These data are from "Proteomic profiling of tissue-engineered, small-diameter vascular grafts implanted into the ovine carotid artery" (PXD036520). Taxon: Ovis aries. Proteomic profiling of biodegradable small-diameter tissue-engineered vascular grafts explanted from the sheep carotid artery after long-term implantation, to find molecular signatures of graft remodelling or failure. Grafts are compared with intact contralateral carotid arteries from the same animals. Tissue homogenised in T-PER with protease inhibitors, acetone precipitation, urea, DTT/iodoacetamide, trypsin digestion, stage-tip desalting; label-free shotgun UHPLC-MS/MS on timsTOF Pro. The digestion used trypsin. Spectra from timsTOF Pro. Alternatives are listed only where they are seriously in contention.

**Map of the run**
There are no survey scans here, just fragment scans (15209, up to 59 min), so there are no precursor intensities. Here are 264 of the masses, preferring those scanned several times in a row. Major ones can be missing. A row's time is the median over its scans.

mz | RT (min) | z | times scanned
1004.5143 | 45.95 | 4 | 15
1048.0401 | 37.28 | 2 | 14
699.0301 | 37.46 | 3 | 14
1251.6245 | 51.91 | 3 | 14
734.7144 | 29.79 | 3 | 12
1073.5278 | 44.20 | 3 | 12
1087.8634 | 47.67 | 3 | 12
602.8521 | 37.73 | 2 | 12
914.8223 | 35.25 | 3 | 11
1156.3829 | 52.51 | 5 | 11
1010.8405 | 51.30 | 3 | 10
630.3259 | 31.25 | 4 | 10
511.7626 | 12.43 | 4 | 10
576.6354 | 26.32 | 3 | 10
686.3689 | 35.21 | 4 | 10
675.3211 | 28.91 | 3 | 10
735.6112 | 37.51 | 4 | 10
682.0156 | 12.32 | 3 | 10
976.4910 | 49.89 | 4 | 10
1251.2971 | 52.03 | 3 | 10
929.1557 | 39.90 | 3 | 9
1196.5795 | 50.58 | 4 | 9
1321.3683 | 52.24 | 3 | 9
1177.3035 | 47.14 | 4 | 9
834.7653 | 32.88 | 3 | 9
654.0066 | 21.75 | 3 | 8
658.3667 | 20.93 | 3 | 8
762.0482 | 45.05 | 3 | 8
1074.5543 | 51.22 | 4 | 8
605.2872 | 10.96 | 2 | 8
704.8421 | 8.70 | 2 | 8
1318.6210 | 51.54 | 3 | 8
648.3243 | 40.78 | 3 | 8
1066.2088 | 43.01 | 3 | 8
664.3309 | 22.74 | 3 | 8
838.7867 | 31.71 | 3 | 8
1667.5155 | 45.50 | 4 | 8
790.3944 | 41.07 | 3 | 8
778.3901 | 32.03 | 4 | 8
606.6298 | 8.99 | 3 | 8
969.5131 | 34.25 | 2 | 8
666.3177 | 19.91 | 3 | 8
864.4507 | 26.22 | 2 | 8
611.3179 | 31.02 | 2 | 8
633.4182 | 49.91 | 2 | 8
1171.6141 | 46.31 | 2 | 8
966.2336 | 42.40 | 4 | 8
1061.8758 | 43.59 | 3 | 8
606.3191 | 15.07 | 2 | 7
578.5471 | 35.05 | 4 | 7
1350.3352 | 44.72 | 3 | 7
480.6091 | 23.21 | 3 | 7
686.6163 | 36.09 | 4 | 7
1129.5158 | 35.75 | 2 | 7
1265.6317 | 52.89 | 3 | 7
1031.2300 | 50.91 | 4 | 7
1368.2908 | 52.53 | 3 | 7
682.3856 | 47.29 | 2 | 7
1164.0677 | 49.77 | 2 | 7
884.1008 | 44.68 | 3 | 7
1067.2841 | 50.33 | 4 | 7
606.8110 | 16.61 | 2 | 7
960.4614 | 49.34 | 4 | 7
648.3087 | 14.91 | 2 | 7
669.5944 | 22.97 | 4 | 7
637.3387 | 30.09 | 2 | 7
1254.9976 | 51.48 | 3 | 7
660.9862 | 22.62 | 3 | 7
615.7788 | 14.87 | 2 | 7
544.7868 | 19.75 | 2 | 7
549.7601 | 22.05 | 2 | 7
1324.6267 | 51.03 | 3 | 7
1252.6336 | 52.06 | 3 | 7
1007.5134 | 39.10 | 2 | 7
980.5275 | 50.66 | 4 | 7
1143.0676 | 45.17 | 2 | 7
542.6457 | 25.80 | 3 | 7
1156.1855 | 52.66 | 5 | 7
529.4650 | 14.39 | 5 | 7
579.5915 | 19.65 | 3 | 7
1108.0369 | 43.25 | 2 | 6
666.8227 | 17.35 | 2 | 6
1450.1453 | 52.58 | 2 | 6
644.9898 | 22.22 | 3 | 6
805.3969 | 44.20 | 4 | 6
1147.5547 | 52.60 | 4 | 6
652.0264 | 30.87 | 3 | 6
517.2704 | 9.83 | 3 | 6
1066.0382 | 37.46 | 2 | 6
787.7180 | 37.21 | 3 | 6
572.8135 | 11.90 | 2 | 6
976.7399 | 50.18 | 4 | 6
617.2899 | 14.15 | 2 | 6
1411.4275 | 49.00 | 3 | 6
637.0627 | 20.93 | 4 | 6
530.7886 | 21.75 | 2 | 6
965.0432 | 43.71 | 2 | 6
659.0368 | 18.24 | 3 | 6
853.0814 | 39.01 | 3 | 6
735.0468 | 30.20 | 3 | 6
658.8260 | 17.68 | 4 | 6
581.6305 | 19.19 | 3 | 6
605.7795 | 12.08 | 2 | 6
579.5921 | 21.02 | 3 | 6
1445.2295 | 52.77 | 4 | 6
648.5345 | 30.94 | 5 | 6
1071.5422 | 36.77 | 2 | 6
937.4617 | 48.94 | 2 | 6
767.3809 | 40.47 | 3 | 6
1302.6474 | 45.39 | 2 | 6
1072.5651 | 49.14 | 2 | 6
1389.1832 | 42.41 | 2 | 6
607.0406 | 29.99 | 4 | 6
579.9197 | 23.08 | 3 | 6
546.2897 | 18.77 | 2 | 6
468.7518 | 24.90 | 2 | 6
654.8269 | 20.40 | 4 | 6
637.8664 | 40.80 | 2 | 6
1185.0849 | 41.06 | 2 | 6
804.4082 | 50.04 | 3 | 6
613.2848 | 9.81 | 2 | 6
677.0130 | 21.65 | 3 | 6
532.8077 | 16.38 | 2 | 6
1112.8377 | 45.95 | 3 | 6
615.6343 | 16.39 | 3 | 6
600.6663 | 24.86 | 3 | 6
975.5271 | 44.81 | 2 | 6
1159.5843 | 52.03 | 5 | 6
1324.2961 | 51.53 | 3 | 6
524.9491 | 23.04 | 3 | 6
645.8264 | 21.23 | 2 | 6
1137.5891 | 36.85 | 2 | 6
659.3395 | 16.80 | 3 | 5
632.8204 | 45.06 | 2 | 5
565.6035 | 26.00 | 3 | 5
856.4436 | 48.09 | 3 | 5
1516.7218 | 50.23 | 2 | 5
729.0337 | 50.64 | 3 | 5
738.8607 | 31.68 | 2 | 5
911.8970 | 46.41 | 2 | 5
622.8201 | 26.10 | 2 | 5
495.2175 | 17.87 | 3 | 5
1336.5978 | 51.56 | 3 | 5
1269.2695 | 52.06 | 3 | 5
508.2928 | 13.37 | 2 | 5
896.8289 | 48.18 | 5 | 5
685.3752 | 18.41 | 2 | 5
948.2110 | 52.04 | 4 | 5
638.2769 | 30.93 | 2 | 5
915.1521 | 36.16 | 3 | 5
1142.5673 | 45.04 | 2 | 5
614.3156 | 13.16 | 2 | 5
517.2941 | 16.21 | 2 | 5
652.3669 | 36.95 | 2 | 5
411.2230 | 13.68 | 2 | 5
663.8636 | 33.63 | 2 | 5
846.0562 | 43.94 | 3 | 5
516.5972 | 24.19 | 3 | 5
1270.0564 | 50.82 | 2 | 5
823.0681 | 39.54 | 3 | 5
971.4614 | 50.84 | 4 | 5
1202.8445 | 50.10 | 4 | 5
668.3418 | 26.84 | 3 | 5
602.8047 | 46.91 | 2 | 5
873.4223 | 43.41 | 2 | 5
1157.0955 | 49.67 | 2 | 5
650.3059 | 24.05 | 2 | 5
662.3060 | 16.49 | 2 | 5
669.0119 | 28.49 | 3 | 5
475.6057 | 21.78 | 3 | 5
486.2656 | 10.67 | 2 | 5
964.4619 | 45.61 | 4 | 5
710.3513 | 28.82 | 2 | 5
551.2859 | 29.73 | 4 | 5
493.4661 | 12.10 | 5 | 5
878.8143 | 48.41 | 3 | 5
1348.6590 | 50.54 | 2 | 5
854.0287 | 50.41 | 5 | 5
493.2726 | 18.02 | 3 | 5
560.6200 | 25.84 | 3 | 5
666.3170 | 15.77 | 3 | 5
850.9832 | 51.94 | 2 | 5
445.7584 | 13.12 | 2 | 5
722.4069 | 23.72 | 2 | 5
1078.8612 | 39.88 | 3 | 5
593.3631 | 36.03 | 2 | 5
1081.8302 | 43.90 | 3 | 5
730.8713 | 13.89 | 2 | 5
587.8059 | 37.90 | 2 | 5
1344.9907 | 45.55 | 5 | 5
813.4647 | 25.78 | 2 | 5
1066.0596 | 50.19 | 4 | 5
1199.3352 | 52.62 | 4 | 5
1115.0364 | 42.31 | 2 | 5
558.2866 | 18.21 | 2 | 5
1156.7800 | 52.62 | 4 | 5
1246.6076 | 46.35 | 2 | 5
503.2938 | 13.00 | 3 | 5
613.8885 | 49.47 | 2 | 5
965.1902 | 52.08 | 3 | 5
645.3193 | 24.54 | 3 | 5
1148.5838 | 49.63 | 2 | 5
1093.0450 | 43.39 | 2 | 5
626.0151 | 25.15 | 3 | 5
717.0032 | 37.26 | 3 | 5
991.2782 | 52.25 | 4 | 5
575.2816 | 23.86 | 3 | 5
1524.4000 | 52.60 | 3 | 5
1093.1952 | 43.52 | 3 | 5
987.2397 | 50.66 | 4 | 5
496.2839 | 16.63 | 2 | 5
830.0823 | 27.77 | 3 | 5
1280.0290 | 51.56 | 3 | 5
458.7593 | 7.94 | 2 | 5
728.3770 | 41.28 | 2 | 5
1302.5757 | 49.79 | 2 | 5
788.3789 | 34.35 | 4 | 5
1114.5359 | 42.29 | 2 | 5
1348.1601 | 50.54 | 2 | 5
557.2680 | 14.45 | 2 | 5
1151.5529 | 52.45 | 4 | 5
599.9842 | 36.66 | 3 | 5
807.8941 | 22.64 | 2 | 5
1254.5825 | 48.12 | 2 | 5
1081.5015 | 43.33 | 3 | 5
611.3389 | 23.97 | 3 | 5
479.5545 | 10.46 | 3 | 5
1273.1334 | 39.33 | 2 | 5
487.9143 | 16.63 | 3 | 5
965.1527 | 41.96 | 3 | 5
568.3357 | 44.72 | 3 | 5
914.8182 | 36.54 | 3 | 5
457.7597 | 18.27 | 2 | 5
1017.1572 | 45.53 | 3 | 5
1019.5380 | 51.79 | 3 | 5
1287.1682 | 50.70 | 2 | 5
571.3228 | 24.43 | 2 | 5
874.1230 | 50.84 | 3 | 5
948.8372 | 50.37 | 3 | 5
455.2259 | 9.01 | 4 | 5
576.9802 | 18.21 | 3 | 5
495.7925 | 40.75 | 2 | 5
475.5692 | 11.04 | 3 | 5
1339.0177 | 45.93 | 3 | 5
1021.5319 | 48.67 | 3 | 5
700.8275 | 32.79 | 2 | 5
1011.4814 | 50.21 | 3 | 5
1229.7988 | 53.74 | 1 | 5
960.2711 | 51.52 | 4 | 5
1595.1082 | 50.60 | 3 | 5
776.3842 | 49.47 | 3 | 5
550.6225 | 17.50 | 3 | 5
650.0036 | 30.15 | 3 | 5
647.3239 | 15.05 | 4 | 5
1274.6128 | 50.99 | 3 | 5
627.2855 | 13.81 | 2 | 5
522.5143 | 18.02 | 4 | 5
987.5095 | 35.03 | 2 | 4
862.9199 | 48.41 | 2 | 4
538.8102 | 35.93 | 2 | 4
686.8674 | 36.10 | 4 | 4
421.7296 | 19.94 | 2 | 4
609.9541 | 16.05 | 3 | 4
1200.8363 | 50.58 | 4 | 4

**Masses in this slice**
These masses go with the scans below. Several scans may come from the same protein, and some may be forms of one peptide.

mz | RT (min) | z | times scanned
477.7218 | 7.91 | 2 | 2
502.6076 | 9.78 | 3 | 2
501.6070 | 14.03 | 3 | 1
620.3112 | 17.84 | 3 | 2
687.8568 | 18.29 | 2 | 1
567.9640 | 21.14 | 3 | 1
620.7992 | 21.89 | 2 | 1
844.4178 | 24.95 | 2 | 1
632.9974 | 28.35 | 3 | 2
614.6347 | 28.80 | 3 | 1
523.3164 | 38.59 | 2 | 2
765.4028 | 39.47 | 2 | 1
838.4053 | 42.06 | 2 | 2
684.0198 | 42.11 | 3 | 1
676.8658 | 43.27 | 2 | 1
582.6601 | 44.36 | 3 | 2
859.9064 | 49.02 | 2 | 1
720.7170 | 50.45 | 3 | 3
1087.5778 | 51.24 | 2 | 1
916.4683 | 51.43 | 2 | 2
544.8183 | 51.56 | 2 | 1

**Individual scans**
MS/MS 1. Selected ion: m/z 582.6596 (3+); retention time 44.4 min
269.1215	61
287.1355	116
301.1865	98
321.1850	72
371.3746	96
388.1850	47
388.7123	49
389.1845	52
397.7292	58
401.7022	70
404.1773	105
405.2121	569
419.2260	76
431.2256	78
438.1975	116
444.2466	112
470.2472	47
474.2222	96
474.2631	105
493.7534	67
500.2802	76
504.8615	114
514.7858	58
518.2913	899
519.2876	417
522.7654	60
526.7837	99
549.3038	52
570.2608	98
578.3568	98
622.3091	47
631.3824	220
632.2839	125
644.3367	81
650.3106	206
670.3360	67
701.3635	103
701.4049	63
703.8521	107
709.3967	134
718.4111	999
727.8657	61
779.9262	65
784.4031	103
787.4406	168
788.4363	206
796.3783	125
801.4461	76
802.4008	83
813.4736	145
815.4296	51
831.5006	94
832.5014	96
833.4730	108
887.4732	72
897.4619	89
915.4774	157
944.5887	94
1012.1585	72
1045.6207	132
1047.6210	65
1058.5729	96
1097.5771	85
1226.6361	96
Peaks accounted for: 287.1355: y2-NH3, 388.1850: y3-NH3, 401.7022: b8²⁺, 405.2121: y3, 474.2222: int(TDEK), 500.2802: y4-H2O, 514.7858: b10²⁺, 518.2913: y4, 549.3038: b11-H2O²⁺, 578.3568: y10-H2O²⁺, 631.3824: y5, 709.3967: y12²⁺, 718.4111: y6, 779.9262: y14-NH3²⁺, 788.4363: y14²⁺, 802.4008: b8, 813.4736: y7-H2O, 831.5006: y7, 832.5014: y7 iso1, 897.4619: b9-H2O, 915.4774: b9, 944.5887: y8, 1045.6207: y9, 1097.5771: b11-H2O
First choice: GIGTDEKTLISILTER (very strong)
Protein: Annexin A3 (ANXA3, A0AC11B6B5)

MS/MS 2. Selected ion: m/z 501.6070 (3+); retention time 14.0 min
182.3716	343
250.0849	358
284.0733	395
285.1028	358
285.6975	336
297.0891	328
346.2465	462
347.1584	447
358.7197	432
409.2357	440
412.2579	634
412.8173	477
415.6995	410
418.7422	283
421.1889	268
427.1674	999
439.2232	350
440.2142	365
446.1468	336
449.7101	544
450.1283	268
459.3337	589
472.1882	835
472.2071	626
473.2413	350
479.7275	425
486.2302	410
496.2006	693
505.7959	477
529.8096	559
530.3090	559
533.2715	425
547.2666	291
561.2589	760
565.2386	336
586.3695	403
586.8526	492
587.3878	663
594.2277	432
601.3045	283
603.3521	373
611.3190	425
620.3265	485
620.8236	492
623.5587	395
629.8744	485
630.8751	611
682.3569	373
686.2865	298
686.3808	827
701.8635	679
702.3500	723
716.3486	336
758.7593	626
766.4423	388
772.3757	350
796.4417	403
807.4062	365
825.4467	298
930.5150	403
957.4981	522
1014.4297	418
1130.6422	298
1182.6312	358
Peaks accounted for: 346.2465: y3, 358.7197: y6²⁺, 449.7101: b8-H2O²⁺, 459.3337: y4, 529.8096: y9²⁺, 530.3090: y9²⁺ iso1, 587.3878: y5, 629.8744: y11²⁺, 930.5150: y8
First choice: DESLKVDEQLAKK (strong)
Protein: Annexin A3 (ANXA3, A0AC11B6B5)

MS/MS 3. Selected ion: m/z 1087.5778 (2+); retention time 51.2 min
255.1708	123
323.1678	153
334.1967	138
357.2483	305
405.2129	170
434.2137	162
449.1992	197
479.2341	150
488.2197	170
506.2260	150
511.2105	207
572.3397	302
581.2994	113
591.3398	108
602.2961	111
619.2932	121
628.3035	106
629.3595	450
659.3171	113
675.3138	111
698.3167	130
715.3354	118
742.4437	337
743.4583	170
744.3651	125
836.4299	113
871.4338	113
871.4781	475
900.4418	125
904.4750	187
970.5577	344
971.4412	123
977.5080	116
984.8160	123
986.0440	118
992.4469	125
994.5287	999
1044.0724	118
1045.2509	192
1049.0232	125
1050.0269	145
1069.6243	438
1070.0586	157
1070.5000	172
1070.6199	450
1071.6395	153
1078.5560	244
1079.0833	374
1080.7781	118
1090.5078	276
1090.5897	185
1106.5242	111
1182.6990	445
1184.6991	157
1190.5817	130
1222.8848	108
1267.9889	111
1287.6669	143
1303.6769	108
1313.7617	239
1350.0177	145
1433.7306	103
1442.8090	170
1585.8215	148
Peaks accounted for: 357.2483: y3, 449.1992: b4, 488.2197: b5-H2O, 506.2260: b5, 572.3397: y5, 629.3595: y6, 715.3354: b7-H2O, 742.4437: y7, 871.4781: y8, 970.5577: y9, 992.4469: b9, 994.5287: y18²⁺, 1044.0724: y19²⁺, 1069.6243: y10, 1070.6199: y10 iso1, 1078.5560: precursor-H2O²⁺, 1079.0833: precursor-NH3²⁺, 1182.6990: y11, 1303.6769: b12, 1313.7617: y12
First choice: SVFN(deam)GLNQMIVVELGTNPLK (very strong)
Protein: Decorin (DCN, Q9TTE2)

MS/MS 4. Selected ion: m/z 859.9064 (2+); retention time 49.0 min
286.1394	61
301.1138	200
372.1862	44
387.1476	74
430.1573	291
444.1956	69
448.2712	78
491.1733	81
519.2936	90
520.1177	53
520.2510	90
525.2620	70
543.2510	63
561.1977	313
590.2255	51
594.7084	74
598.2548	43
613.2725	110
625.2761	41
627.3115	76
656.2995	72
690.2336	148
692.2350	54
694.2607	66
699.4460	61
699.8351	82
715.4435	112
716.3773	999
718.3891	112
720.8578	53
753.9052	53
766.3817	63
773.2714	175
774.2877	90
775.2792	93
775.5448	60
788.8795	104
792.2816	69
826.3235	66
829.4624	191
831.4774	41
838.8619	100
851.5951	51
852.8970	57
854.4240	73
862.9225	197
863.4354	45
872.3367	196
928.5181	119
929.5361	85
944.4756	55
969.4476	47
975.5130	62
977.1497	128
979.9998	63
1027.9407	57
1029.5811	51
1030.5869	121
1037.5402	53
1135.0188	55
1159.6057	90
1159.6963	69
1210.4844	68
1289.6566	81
Peaks accounted for: 301.1138: b3, 430.1573: b4, 520.2510: y4, 561.1977: b5, 690.2336: b6, 716.3773: y6, 773.2714: b7-H2O, 829.4624: y7, 872.3367: b8-H2O, 928.5181: y8, 1029.5811: y9, 1289.6566: y11
First choice: (carb)-GAEEMETVIPVDVMR (strong)
Protein: Parkinson disease protein 7 homolog (JEQ12_003743, A0A6P3E8Q6)

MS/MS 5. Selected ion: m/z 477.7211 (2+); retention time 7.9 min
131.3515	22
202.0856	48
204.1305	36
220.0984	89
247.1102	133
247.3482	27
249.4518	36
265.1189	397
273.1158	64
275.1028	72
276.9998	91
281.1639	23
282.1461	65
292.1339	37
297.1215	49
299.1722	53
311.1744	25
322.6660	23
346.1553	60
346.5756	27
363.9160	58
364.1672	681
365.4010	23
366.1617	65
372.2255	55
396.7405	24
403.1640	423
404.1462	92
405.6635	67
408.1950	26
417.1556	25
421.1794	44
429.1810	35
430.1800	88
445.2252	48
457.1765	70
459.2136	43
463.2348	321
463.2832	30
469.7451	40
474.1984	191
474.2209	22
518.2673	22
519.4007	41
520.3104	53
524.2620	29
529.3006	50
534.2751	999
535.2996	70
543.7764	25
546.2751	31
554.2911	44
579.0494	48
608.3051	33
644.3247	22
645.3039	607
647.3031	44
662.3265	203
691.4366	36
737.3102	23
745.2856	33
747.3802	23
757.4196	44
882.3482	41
Peaks accounted for: 204.1305: y2, 265.1189: a2, 275.1028: b2-H2O, 299.1722: int(QAV), 346.1553: y3-H2O, 364.1672: y3, 403.1640: b3-H2O, 404.1462: b3-NH3, 421.1794: b3, 445.2252: y4-H2O, 463.2348: y4, 474.1984: b4-H2O, 534.2751: y5, 645.3039: y6-NH3, 662.3265: y6
First choice: EYQAVC(cam)GK (very strong)
Protein: Annexin A3 (ANXA3, A0AC11B6B5)

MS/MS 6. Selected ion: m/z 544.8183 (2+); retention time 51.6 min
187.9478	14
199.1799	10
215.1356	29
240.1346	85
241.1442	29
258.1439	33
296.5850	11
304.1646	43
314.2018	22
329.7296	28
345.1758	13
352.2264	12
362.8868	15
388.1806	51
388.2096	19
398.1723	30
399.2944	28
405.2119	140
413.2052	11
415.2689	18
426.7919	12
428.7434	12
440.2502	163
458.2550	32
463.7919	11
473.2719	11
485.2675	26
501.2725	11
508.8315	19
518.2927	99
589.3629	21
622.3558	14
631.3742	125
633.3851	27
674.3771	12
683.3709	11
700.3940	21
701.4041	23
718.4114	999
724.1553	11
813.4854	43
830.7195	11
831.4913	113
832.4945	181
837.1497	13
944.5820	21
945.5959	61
Relative to scan 1, this peptide measures about 657.33 Da lighter. Shared peaks include scan 1's y3, y4, y5, y6, y7 and y8. Shifted by that mass: scan 1's b9 to 258.1439 (b2 here).
Peaks accounted for: 240.1346: b2-H2O, 258.1439: b2, 304.1646: y2, 388.1806: y3-NH3, 405.2119: y3, 440.2502: b4-H2O, 458.2550: b4, 463.7919: y8-H2O²⁺, 501.2725: y4-NH3, 518.2927: y4, 631.3742: y5, 700.3940: y6-H2O, 718.4114: y6, 813.4854: y7-H2O, 831.4913: y7, 944.5820: y8
First choice: (carb)-TLISILTER (strong)
Protein: Annexin A3 (ANXA3, A0AC11B6B5)

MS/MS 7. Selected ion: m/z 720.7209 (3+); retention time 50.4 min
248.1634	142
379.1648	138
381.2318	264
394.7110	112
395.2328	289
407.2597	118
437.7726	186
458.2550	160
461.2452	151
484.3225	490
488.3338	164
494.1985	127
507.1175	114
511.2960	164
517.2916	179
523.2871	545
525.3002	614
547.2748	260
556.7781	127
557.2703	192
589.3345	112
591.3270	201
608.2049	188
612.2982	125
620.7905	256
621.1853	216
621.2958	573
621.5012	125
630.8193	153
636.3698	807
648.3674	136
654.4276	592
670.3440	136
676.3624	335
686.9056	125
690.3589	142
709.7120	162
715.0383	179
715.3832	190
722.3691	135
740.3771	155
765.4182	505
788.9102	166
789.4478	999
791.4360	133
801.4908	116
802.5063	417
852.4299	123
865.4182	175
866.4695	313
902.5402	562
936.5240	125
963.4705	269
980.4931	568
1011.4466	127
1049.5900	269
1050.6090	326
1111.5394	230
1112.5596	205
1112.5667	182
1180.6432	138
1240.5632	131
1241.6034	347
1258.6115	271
Peaks accounted for: 248.1634: y2, 395.2328: y3, 511.2960: b5-H2O, 523.2871: y5, 525.3002: b9²⁺, 547.2748: y10-H2O²⁺, 621.2958: y11-NH3²⁺, 636.3698: y6, 648.3674: a6, 676.3624: b6, 715.0383: precursor-NH3³⁺, 765.4182: y7, 789.4478: b7, 866.4695: y8, 902.5402: b8, 963.4705: y9-NH3, 980.4931: y9, 1049.5900: b9, 1111.5394: y10, 1180.6432: b10, 1241.6034: y11-NH3, 1258.6115: y11
First choice: LSKAEFLIFMNTELGAFTK (very strong)
Protein: Protein S100-A11 (JEQ12_000852, A0A836AE43)

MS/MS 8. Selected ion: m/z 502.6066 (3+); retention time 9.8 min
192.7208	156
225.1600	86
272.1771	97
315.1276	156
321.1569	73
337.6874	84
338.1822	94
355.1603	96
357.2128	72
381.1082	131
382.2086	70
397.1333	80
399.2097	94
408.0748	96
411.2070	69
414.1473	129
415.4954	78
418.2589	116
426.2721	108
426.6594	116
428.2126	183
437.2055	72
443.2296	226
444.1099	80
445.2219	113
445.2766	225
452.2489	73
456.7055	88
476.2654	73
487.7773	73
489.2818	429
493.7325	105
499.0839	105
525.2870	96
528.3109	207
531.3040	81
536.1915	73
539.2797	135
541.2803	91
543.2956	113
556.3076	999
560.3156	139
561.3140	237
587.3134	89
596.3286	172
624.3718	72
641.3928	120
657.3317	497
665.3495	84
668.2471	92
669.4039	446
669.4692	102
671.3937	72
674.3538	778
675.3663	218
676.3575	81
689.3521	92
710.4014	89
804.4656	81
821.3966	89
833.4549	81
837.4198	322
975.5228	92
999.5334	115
Peaks accounted for: 315.1276: int(DAQ), 337.6874: y6²⁺, 426.2721: int(AQIL), 428.2126: int(DAQI), 443.2296: b4, 489.2818: y4, 528.3109: a5, 539.2797: b5-NH3, 543.2956: y5-NH3, 556.3076: b5, 560.3156: y5, 587.3134: y10-H2O²⁺, 596.3286: y10²⁺, 657.3317: y6-NH3, 669.4039: b6, 674.3538: y6, 689.3521: y12²⁺, 837.4198: y7, 999.5334: b9-H2O
First choice: KDAQILYNAGEKR (very strong)
Protein: Annexin A3 (ANXA3, A0AC11B6B5)

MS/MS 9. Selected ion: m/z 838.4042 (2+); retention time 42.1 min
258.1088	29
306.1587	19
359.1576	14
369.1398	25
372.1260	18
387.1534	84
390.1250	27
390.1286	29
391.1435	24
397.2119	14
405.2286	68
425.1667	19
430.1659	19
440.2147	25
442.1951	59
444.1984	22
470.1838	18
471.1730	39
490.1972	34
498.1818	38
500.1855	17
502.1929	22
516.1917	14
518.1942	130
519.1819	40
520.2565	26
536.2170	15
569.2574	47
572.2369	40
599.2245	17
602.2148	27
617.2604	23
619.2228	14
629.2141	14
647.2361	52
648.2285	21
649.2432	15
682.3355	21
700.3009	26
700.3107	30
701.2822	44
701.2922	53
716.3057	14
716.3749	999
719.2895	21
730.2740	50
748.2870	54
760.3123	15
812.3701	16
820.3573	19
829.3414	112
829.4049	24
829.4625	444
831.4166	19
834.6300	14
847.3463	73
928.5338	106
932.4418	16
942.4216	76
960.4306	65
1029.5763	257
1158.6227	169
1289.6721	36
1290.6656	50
Compared with scan 4, this peptide measures about 43.00 Da lighter. The peaks in common include that scan's y4, y6, y7, y8, y9 and y11. Shifted by that mass: that scan's b3 to 258.1088, b4 to 387.1534, b5 to 518.1942, b6 to 647.2361.
Peaks accounted for: 258.1088: b3, 306.1587: y2, 359.1576: a4, 369.1398: b4-H2O, 387.1534: b4, 405.2286: y3, 490.1972: a5, 500.1855: b5-H2O, 518.1942: b5, 520.2565: y4, 629.2141: b6-H2O, 647.2361: b6, 716.3749: y6, 730.2740: b7-H2O, 748.2870: b7, 829.3414: b8-H2O, 829.4049: precursor-H2O²⁺, 829.4625: y7, 847.3463: b8, 928.5338: y8, 932.4418: a9, 942.4216: b9-H2O, 960.4306: b9, 1029.5763: y9, 1158.6227: y10, 1289.6721: y11, 1290.6656: y11 iso1
First choice: GAEEMETVIPVDVMR (very strong)
Protein: Parkinson disease protein 7 homolog (JEQ12_003743, A0A6P3E8Q6)

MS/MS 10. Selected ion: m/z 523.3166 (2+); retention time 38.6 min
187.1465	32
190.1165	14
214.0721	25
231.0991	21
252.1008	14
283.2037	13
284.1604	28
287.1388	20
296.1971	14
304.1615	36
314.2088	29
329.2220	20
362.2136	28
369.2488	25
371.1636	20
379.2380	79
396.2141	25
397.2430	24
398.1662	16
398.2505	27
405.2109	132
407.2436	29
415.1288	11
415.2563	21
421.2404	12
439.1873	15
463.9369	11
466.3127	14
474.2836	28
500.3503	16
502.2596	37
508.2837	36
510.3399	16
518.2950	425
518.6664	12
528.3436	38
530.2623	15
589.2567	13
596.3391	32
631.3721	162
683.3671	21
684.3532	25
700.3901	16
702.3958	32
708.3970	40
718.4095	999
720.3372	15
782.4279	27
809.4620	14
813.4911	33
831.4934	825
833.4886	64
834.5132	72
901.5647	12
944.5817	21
Compared with scan 6, the neutral mass is about 43.00 Da lighter. Recurring here: that scan's y2, y3, y4, y5, y6, y7 and y8. Moved by the same mass: that scan's b4 to 415.2563.
Peaks accounted for: 187.1465: a2, 231.0991: int(TE), 287.1388: y2-NH3, 296.1971: int(LIS-H2O), 304.1615: y2, 314.2088: int(LIS), 397.2430: b4-H2O, 405.2109: y3, 407.2436: y7-H2O²⁺, 415.2563: b4, 518.2950: y4, 528.3436: b5, 631.3721: y5, 700.3901: y6-H2O, 718.4095: y6, 813.4911: y7-H2O, 831.4934: y7, 944.5817: y8
First choice: TLISILTER (very strong)
Protein: Annexin A3 (ANXA3, A0AC11B6B5)

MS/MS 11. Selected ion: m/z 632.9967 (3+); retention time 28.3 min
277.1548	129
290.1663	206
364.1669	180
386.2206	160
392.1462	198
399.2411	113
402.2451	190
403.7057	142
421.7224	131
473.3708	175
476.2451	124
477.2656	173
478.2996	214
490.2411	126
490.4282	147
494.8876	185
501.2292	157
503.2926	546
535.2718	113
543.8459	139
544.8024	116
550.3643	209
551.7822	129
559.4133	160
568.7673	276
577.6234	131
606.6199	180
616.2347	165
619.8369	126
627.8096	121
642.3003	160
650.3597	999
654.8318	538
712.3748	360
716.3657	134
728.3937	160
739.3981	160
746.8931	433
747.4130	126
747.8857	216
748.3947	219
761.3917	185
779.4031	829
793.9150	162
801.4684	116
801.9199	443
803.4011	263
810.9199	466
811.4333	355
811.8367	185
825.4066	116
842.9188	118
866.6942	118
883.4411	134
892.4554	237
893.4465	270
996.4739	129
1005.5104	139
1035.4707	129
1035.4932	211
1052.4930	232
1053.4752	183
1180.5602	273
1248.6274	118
Peaks accounted for: 277.1548: b2, 392.1462: int(DEF), 402.2451: y3, 476.2451: b4, 503.2926: y4, 650.3597: y5, 654.8318: y12²⁺, 746.8931: y14²⁺, 761.3917: y6-H2O, 779.4031: y6, 801.9199: y15-H2O²⁺, 810.9199: y15²⁺, 883.4411: y16-H2O²⁺, 892.4554: y16²⁺, 1035.4707: y9-NH3, 1052.4930: y9, 1180.5602: y11
First choice: LYQALKGAGTDEFTLNR (very strong)
Protein: Annexin A3 (ANXA3, A0AC11B6B5)

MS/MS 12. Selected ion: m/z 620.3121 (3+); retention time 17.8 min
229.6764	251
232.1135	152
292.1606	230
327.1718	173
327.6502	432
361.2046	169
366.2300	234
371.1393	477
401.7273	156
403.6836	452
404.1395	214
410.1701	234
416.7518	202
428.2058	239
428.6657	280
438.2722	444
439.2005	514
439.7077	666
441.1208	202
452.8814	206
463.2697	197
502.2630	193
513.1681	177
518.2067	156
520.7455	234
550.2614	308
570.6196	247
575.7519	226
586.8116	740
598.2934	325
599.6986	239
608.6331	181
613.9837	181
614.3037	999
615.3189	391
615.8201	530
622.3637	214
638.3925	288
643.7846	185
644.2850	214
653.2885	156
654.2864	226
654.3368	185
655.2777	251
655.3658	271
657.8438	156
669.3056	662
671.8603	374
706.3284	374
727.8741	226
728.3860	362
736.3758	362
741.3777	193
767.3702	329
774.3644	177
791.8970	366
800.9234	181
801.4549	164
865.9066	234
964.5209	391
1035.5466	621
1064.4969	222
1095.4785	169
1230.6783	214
Peaks accounted for: 232.1135: a2, 371.1393: b3-NH3, 403.6836: b7-H2O²⁺, 438.2722: y3, 439.2005: b8-H2O²⁺, 586.8116: y9²⁺, 614.3037: precursor-H2O³⁺, 615.3189: y10²⁺, 615.8201: y10²⁺ iso1, 638.3925: y5, 653.2885: b11-NH3²⁺, 669.3056: b6-H2O, 671.8603: y11²⁺, 727.8741: y12-NH3²⁺, 736.3758: y12²⁺, 791.8970: y13-NH3²⁺, 801.4549: y6, 964.5209: y7, 1035.5466: y8
First choice: QMQEIGHAYYTVYKK (very strong)
Protein: Annexin A3 (ANXA3, A0AC11B6B5)

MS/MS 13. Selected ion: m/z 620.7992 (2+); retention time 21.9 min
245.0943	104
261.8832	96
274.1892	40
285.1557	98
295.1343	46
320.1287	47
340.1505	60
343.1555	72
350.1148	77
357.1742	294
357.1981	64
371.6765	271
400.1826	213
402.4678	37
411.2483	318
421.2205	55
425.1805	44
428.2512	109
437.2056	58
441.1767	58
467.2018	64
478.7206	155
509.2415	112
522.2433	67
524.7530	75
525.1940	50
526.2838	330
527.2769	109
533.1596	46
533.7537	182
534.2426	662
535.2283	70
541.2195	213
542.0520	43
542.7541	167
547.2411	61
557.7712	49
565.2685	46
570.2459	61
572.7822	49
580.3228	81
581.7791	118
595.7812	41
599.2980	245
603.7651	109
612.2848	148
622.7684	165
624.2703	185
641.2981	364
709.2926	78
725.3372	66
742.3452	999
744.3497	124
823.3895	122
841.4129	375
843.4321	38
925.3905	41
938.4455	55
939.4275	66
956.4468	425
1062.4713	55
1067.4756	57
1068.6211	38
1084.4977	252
Peaks accounted for: 274.1892: y2, 285.1557: b2, 371.6765: y6²⁺, 400.1826: b3, 411.2483: y3, 478.7206: y8²⁺, 509.2415: y4-NH3, 533.7537: b9²⁺, 534.2426: y9-NH3²⁺, 542.7541: y9²⁺, 612.2848: precursor-NH3²⁺, 624.2703: y5-NH3, 641.2981: y5, 742.3452: y6, 823.3895: y7-H2O, 841.4129: y7, 938.4455: y8-H2O, 939.4275: y8-NH3, 956.4468: y8, 1067.4756: y9-NH3, 1084.4977: y9
First choice: (carb)-LQDVTDDHVR (strong)
Protein: Flavin reductase (NADPH) (JEQ12_005320, A0A836CX33)

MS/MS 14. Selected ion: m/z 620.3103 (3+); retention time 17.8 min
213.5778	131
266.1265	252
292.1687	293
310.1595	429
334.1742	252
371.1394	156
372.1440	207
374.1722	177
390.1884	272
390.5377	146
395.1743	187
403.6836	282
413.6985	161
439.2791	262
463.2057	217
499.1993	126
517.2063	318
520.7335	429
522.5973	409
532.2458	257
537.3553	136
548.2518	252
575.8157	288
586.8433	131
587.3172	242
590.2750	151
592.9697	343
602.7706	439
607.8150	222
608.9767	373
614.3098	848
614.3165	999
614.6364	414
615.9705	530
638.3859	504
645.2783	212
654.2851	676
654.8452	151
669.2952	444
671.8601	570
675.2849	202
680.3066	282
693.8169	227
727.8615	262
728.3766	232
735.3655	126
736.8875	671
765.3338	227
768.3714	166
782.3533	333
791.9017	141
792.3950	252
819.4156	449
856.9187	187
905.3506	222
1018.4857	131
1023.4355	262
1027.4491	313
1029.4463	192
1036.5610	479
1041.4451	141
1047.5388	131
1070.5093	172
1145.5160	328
Peaks accounted for: 266.1265: int(GHA), 371.1394: b3-NH3, 403.6836: b7-H2O²⁺, 499.1993: b4-H2O, 517.2063: b4, 520.7335: b9-H2O²⁺, 614.3098: precursor-H2O³⁺, 614.6364: precursor-NH3³⁺, 638.3859: y5, 669.2952: b6-H2O, 671.8601: y11²⁺, 727.8615: y12-NH3²⁺, 791.9017: y13-NH3²⁺, 856.9187: b14²⁺, 1041.4451: b9-NH3
First choice: QMQEIGHAYYTVYKK (weak)
Protein: Annexin A3 (ANXA3, A0AC11B6B5), if the peptide is right

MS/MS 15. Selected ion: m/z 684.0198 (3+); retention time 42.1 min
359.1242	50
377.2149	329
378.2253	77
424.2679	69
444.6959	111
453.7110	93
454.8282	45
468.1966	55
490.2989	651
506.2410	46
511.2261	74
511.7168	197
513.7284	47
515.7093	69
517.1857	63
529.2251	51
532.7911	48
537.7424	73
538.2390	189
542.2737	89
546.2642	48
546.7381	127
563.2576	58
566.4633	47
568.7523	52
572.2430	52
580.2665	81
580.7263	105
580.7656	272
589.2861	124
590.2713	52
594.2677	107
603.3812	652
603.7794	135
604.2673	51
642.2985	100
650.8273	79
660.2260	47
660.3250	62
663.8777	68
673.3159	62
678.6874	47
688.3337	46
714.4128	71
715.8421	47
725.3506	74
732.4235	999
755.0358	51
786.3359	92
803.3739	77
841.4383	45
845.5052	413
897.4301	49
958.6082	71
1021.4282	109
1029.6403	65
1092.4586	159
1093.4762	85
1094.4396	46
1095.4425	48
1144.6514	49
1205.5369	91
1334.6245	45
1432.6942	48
Peaks accounted for: 377.2149: y3, 444.6959: b9-H2O²⁺, 453.7110: b9²⁺, 490.2989: y4, 511.2261: b10²⁺, 546.7381: b11²⁺, 594.2677: b12-H2O²⁺, 603.3812: y5, 714.4128: y6-H2O, 732.4235: y6, 845.5052: y7, 958.6082: y8, 1021.4282: b10, 1029.6403: y9, 1092.4586: b11, 1144.6514: y10, 1205.5369: b12
First choice: SMKGTGTNEDALIEILTTR (strong)
Protein: Annexin A3 (ANXA3, A0AC11B6B5)

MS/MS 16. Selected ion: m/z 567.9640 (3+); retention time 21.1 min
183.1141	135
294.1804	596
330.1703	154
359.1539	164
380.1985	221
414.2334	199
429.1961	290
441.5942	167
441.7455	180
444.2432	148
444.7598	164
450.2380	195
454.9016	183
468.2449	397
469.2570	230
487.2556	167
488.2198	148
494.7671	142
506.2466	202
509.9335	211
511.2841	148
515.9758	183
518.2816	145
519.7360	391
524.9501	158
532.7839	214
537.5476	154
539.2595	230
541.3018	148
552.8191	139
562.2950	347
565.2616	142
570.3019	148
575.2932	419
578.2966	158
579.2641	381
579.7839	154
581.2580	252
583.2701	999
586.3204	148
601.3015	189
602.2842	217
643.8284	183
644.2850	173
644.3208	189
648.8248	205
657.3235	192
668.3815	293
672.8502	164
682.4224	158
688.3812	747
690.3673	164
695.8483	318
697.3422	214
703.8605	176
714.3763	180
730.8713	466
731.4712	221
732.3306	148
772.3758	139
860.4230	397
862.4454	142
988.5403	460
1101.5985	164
Peaks accounted for: 294.1804: y2, 359.1539: int(KDD), 414.2334: int(DLKG), 450.2380: b8²⁺, 468.2449: b4-H2O, 487.2556: y13³⁺, 494.7671: y9²⁺, 524.9501: y14³⁺, 562.2950: precursor-NH3³⁺, 575.2932: y5, 583.2701: b5-H2O, 657.3235: y12-H2O²⁺, 688.3812: y6, 695.8483: b13-H2O²⁺, 697.3422: b6-NH3, 714.3763: b6, 860.4230: y8, 988.5403: y9, 1101.5985: y10
First choice: ELKDDLKGDLSGHFK (very strong)
Protein: Annexin A3 (ANXA3, A0AC11B6B5)

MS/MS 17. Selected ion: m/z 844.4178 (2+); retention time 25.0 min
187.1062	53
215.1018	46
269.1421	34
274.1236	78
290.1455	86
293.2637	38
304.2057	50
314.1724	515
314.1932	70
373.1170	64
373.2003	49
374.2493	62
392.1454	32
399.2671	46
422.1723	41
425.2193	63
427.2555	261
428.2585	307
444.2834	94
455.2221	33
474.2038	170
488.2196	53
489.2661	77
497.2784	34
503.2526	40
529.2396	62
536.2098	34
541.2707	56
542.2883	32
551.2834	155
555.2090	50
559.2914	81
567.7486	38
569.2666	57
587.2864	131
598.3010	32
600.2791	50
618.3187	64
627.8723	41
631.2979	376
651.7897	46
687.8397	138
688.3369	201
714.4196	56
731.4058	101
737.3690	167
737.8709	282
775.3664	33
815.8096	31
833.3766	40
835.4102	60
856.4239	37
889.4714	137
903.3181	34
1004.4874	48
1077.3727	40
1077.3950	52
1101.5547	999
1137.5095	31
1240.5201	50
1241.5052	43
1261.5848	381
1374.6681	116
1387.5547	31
Peaks accounted for: 187.1062: a2, 215.1018: b2, 274.1236: int(IC(cam)), 314.1724: b3, 373.1170: int(C(cam)PD), 374.2493: y3, 427.2555: b4, 551.2834: y10²⁺, 559.2914: a5, 569.2666: b5-H2O, 587.2864: b5, 618.3187: y5, 631.2979: y11²⁺, 687.8397: y12²⁺, 688.3369: y12²⁺ iso1, 731.4058: y6, 737.3690: y13²⁺, 737.8709: y13²⁺ iso1, 835.4102: precursor-H2O²⁺, 889.4714: y8, 1004.4874: y9, 1101.5547: y10, 1261.5848: y11, 1374.6681: y12
First choice: DVVIC(cam)PDASLEDARK (very strong)
Protein: Parkinson disease protein 7 homolog (JEQ12_003743, A0A6P3E8Q6)

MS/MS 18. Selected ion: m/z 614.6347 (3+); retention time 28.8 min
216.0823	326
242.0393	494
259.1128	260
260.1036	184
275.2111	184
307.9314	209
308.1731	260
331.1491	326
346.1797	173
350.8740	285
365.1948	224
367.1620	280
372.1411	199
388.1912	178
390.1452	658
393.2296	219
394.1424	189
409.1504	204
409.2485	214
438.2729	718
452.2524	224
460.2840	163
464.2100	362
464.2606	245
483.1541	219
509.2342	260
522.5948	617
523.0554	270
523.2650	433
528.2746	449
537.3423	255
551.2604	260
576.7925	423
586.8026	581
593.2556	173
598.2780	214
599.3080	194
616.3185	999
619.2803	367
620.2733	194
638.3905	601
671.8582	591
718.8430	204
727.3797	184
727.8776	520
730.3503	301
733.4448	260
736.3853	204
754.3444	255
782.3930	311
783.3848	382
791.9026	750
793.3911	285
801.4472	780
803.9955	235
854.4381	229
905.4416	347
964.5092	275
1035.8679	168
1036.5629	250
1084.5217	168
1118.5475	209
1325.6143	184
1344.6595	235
Against scan 12, the neutral mass is about 17.03 Da lighter. The peaks in common include scan 12's y3, y5, y6, y7, y9²⁺, y11²⁺ and y12²⁺.
Peaks accounted for: 275.2111: y2, 308.1731: int(IGH), 438.2729: y3, 483.1541: b4-NH3, 537.3423: y4, 586.8026: y9²⁺, 638.3905: y5, 671.8582: y11²⁺, 727.3797: y12-H2O²⁺, 727.8776: y12-NH3²⁺, 736.3853: y12²⁺, 791.9026: y13-NH3²⁺, 801.4472: y6, 964.5092: y7
First choice: (pyro)-QMQEIGHAYYTVYKK (very strong)
Protein: Annexin A3 (ANXA3, A0AC11B6B5)

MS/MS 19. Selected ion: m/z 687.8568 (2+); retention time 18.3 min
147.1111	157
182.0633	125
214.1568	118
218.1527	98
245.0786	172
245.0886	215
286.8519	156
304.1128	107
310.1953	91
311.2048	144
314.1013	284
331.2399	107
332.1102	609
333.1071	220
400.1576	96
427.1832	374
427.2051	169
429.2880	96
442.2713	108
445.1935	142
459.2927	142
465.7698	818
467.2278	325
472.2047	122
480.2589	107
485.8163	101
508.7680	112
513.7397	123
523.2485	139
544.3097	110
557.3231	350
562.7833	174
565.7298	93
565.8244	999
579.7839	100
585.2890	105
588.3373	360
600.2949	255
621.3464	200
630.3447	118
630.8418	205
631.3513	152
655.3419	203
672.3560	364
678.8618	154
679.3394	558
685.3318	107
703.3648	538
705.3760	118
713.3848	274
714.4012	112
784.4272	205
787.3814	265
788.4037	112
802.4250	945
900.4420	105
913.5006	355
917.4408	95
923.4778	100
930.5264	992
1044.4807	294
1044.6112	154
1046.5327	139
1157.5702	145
Against scan 2, this peptide measures about 128.10 Da lighter. Shifted by that mass, divided by the ion's charge: that scan's y3 to 218.1527 (y2 here), y4 to 331.2399 (y3 here), y5 to 459.2927 (y4 here), y8 to 802.4250 (y7 here), y9²⁺ to 465.7698 (y8²⁺ here).
Peaks accounted for: 147.1111: y1, 218.1527: y2, 245.0786: b2, 304.1128: a3, 314.1013: b3-H2O, 331.2399: y3, 332.1102: b3, 427.1832: b4-H2O, 442.2713: y4-NH3, 445.1935: b4, 459.2927: y4, 465.7698: y8²⁺, 472.2047: int(VDEQ), 513.7397: b9-H2O²⁺, 565.8244: y10²⁺, 588.3373: y5, 621.3464: y11-H2O²⁺, 630.3447: y11²⁺, 655.3419: b6-NH3, 672.3560: b6, 678.8618: precursor-H2O²⁺, 679.3394: precursor-NH3²⁺, 703.3648: y6, 784.4272: y7-H2O, 787.3814: b7, 802.4250: y7, 913.5006: y8-NH3, 930.5264: y8, 1044.4807: b9, 1157.5702: b10
First choice: DESLKVDEQLAK (very strong)
Protein: Annexin A3 (ANXA3, A0AC11B6B5)

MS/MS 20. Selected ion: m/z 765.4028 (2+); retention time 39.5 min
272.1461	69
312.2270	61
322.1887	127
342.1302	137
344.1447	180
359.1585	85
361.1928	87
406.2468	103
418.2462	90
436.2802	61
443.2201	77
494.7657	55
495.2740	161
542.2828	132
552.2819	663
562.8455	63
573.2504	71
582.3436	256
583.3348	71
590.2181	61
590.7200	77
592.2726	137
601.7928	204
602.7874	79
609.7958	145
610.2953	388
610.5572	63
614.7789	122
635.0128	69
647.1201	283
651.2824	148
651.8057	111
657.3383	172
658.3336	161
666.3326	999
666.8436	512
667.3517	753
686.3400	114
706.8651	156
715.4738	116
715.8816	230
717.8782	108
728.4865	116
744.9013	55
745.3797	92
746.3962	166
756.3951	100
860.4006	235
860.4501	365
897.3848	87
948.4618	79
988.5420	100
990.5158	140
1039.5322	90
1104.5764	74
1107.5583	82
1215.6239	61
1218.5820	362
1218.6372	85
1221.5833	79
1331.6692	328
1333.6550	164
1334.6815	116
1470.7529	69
Peaks accounted for: 312.2270: b3, 322.1887: y2, 344.1447: int(LDD), 359.1585: int(DDK), 418.2462: y3-NH3, 494.7657: y7²⁺, 542.2828: b5, 552.2819: y8²⁺, 582.3436: y4, 609.7958: y9²⁺, 657.3383: y10-H2O²⁺, 666.3326: y10²⁺, 706.8651: y11-H2O²⁺, 715.8816: y11²⁺, 756.3951: precursor-H2O²⁺, 948.4618: b8, 988.5420: y7, 1218.5820: y9, 1331.6692: y10
First choice: VVLDDKDYFLFR (very strong)
Protein: 10 kDa heat shock protein, mitochondrial (JEQ12_006043, A0A836A170)

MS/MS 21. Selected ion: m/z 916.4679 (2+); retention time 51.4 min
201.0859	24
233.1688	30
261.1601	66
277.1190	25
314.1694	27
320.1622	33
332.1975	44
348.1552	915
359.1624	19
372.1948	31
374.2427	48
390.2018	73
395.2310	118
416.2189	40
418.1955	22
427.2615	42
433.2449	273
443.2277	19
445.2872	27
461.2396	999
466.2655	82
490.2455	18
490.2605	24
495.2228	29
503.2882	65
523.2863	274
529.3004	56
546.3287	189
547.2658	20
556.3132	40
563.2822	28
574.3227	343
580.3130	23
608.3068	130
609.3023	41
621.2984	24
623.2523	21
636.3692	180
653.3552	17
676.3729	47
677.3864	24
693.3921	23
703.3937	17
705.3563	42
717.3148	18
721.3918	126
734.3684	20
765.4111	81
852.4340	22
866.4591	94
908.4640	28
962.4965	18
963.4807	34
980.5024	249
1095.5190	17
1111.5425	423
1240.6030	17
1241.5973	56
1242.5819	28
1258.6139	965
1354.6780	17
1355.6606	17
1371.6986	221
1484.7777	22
Against scan 7, the neutral mass is about 328.22 Da lighter. Recurring here: that scan's y3, y5, y6, y7, y8, y9, y10 and y11. Moved by the same mass: scan 7's b7 to 461.2396 (b4 here), b8 to 574.3227 (b5 here), b10 to 852.4340 (b7 here).
Peaks accounted for: 201.0859: b2, 261.1601: int(FL), 277.1190: int(EF), 320.1622: a3, 348.1552: b3, 374.2427: int(FLI), 390.2018: int(EFL), 395.2310: y3, 433.2449: a4, 443.2277: b4-H2O, 461.2396: b4, 466.2655: y4, 503.2882: int(EFLI), 523.2863: y5, 546.3287: a5, 547.2658: y10-H2O²⁺, 556.3132: b5-H2O, 574.3227: b5, 621.2984: y11-NH3²⁺, 636.3692: y6, 693.3921: a6, 721.3918: b6, 765.4111: y7, 852.4340: b7, 866.4591: y8, 962.4965: y9-H2O, 963.4807: y9-NH3, 980.5024: y9, 1111.5425: y10, 1240.6030: y11-H2O, 1241.5973: y11-NH3, 1258.6139: y11, 1354.6780: y12-NH3, 1371.6986: y12, 1484.7777: y13
First choice: AEFLIFMNTELGAFTK (very strong)
Protein: Protein S100-A11 (JEQ12_000852, A0A836AE43)

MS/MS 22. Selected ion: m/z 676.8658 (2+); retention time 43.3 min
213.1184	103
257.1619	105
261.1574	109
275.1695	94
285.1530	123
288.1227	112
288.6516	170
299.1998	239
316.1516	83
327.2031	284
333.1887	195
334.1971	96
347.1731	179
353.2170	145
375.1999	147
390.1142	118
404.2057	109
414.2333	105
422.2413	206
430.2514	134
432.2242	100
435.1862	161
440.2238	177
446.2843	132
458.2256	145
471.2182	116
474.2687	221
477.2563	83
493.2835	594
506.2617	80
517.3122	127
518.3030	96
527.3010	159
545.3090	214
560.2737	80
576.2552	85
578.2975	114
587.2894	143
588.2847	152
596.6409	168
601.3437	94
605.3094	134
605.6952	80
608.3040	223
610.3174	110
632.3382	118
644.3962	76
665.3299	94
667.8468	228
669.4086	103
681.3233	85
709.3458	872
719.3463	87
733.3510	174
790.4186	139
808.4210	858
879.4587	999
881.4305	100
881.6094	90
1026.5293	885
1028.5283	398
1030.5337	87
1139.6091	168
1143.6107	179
Peaks accounted for: 257.1619: y2-H2O, 275.1695: y2, 316.1516: int(VTD), 327.2031: b4, 347.1731: int(AFQ), 422.2413: y3, 435.1862: int(TDAF), 474.2687: b5, 493.2835: y4, 517.3122: a6, 527.3010: b6-H2O, 545.3090: b6, 608.3040: y5, 709.3458: y6, 790.4186: y7-H2O, 808.4210: y7, 879.4587: y8, 1026.5293: y9, 1139.6091: y10
First choice: GGVLFAVTDAFQK (very strong)
Protein: Collagen alpha-1(XV) chain (JEQ12_008993, A0A836AL93)

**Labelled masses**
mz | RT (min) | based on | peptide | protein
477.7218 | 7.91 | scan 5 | EYQAVC(cam)GK | ANXA3
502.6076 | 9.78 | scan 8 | KDAQILYNAGEKR | ANXA3
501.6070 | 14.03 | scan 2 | DESLKVDEQLAKK | ANXA3
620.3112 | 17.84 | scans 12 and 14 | QMQEIGHAYYTVYKK | ANXA3
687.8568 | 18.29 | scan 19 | DESLKVDEQLAK | ANXA3
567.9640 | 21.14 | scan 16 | ELKDDLKGDLSGHFK | ANXA3
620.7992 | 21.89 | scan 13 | (carb)-LQDVTDDHVR | Flavin reductase (NADPH) (A0A836CX33)
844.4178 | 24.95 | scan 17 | DVVIC(cam)PDASLEDARK | Parkinson disease protein 7 homolog (A0A6P3E8Q6)
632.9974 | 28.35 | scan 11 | LYQALKGAGTDEFTLNR | ANXA3
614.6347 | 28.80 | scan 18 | (pyro)-QMQEIGHAYYTVYKK | ANXA3
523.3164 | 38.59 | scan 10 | TLISILTER | ANXA3
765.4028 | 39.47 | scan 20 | VVLDDKDYFLFR | 10 kDa heat shock protein, mitochondrial (A0A836A170)
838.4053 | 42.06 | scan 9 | GAEEMETVIPVDVMR | Parkinson disease protein 7 homolog (A0A6P3E8Q6)
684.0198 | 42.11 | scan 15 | SMKGTGTNEDALIEILTTR | ANXA3
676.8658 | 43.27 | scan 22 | GGVLFAVTDAFQK | Collagen alpha-1(XV) chain (A0A836AL93)
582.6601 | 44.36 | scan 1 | GIGTDEKTLISILTER | ANXA3
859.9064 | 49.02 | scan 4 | (carb)-GAEEMETVIPVDVMR | Parkinson disease protein 7 homolog (A0A6P3E8Q6)
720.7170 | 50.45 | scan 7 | LSKAEFLIFMNTELGAFTK | Protein S100-A11 (A0A836AE43)
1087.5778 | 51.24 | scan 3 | SVFN(deam)GLNQMIVVELGTNPLK | DCN
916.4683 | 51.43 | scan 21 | AEFLIFMNTELGAFTK | Protein S100-A11 (A0A836AE43)
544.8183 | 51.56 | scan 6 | (carb)-TLISILTER | ANXA3

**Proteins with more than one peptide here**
- Scans 1, 2, 5, 6, 8, 10, 11, 12, 15, 16, 18 and 19: 10 peptides of Annexin A3 (ANXA3, A0AC11B6B5). These scans cover residues 33-48, 59-81, 102-120, 124-138, 165-189 and 258-274 of its 323 residues. Scan 14 may belong here too.
- Scans 4, 9 and 17: 2 peptides of Parkinson disease protein 7 homolog (JEQ12_003743, A0A6P3E8Q6). These scans cover residues 13-27 and 49-63 of its 189 residues.
- Scans 7 and 21: 2 peptides of Protein S100-A11 (JEQ12_000852, A0A836AE43). These scans cover residues 459-477 of its 528 residues.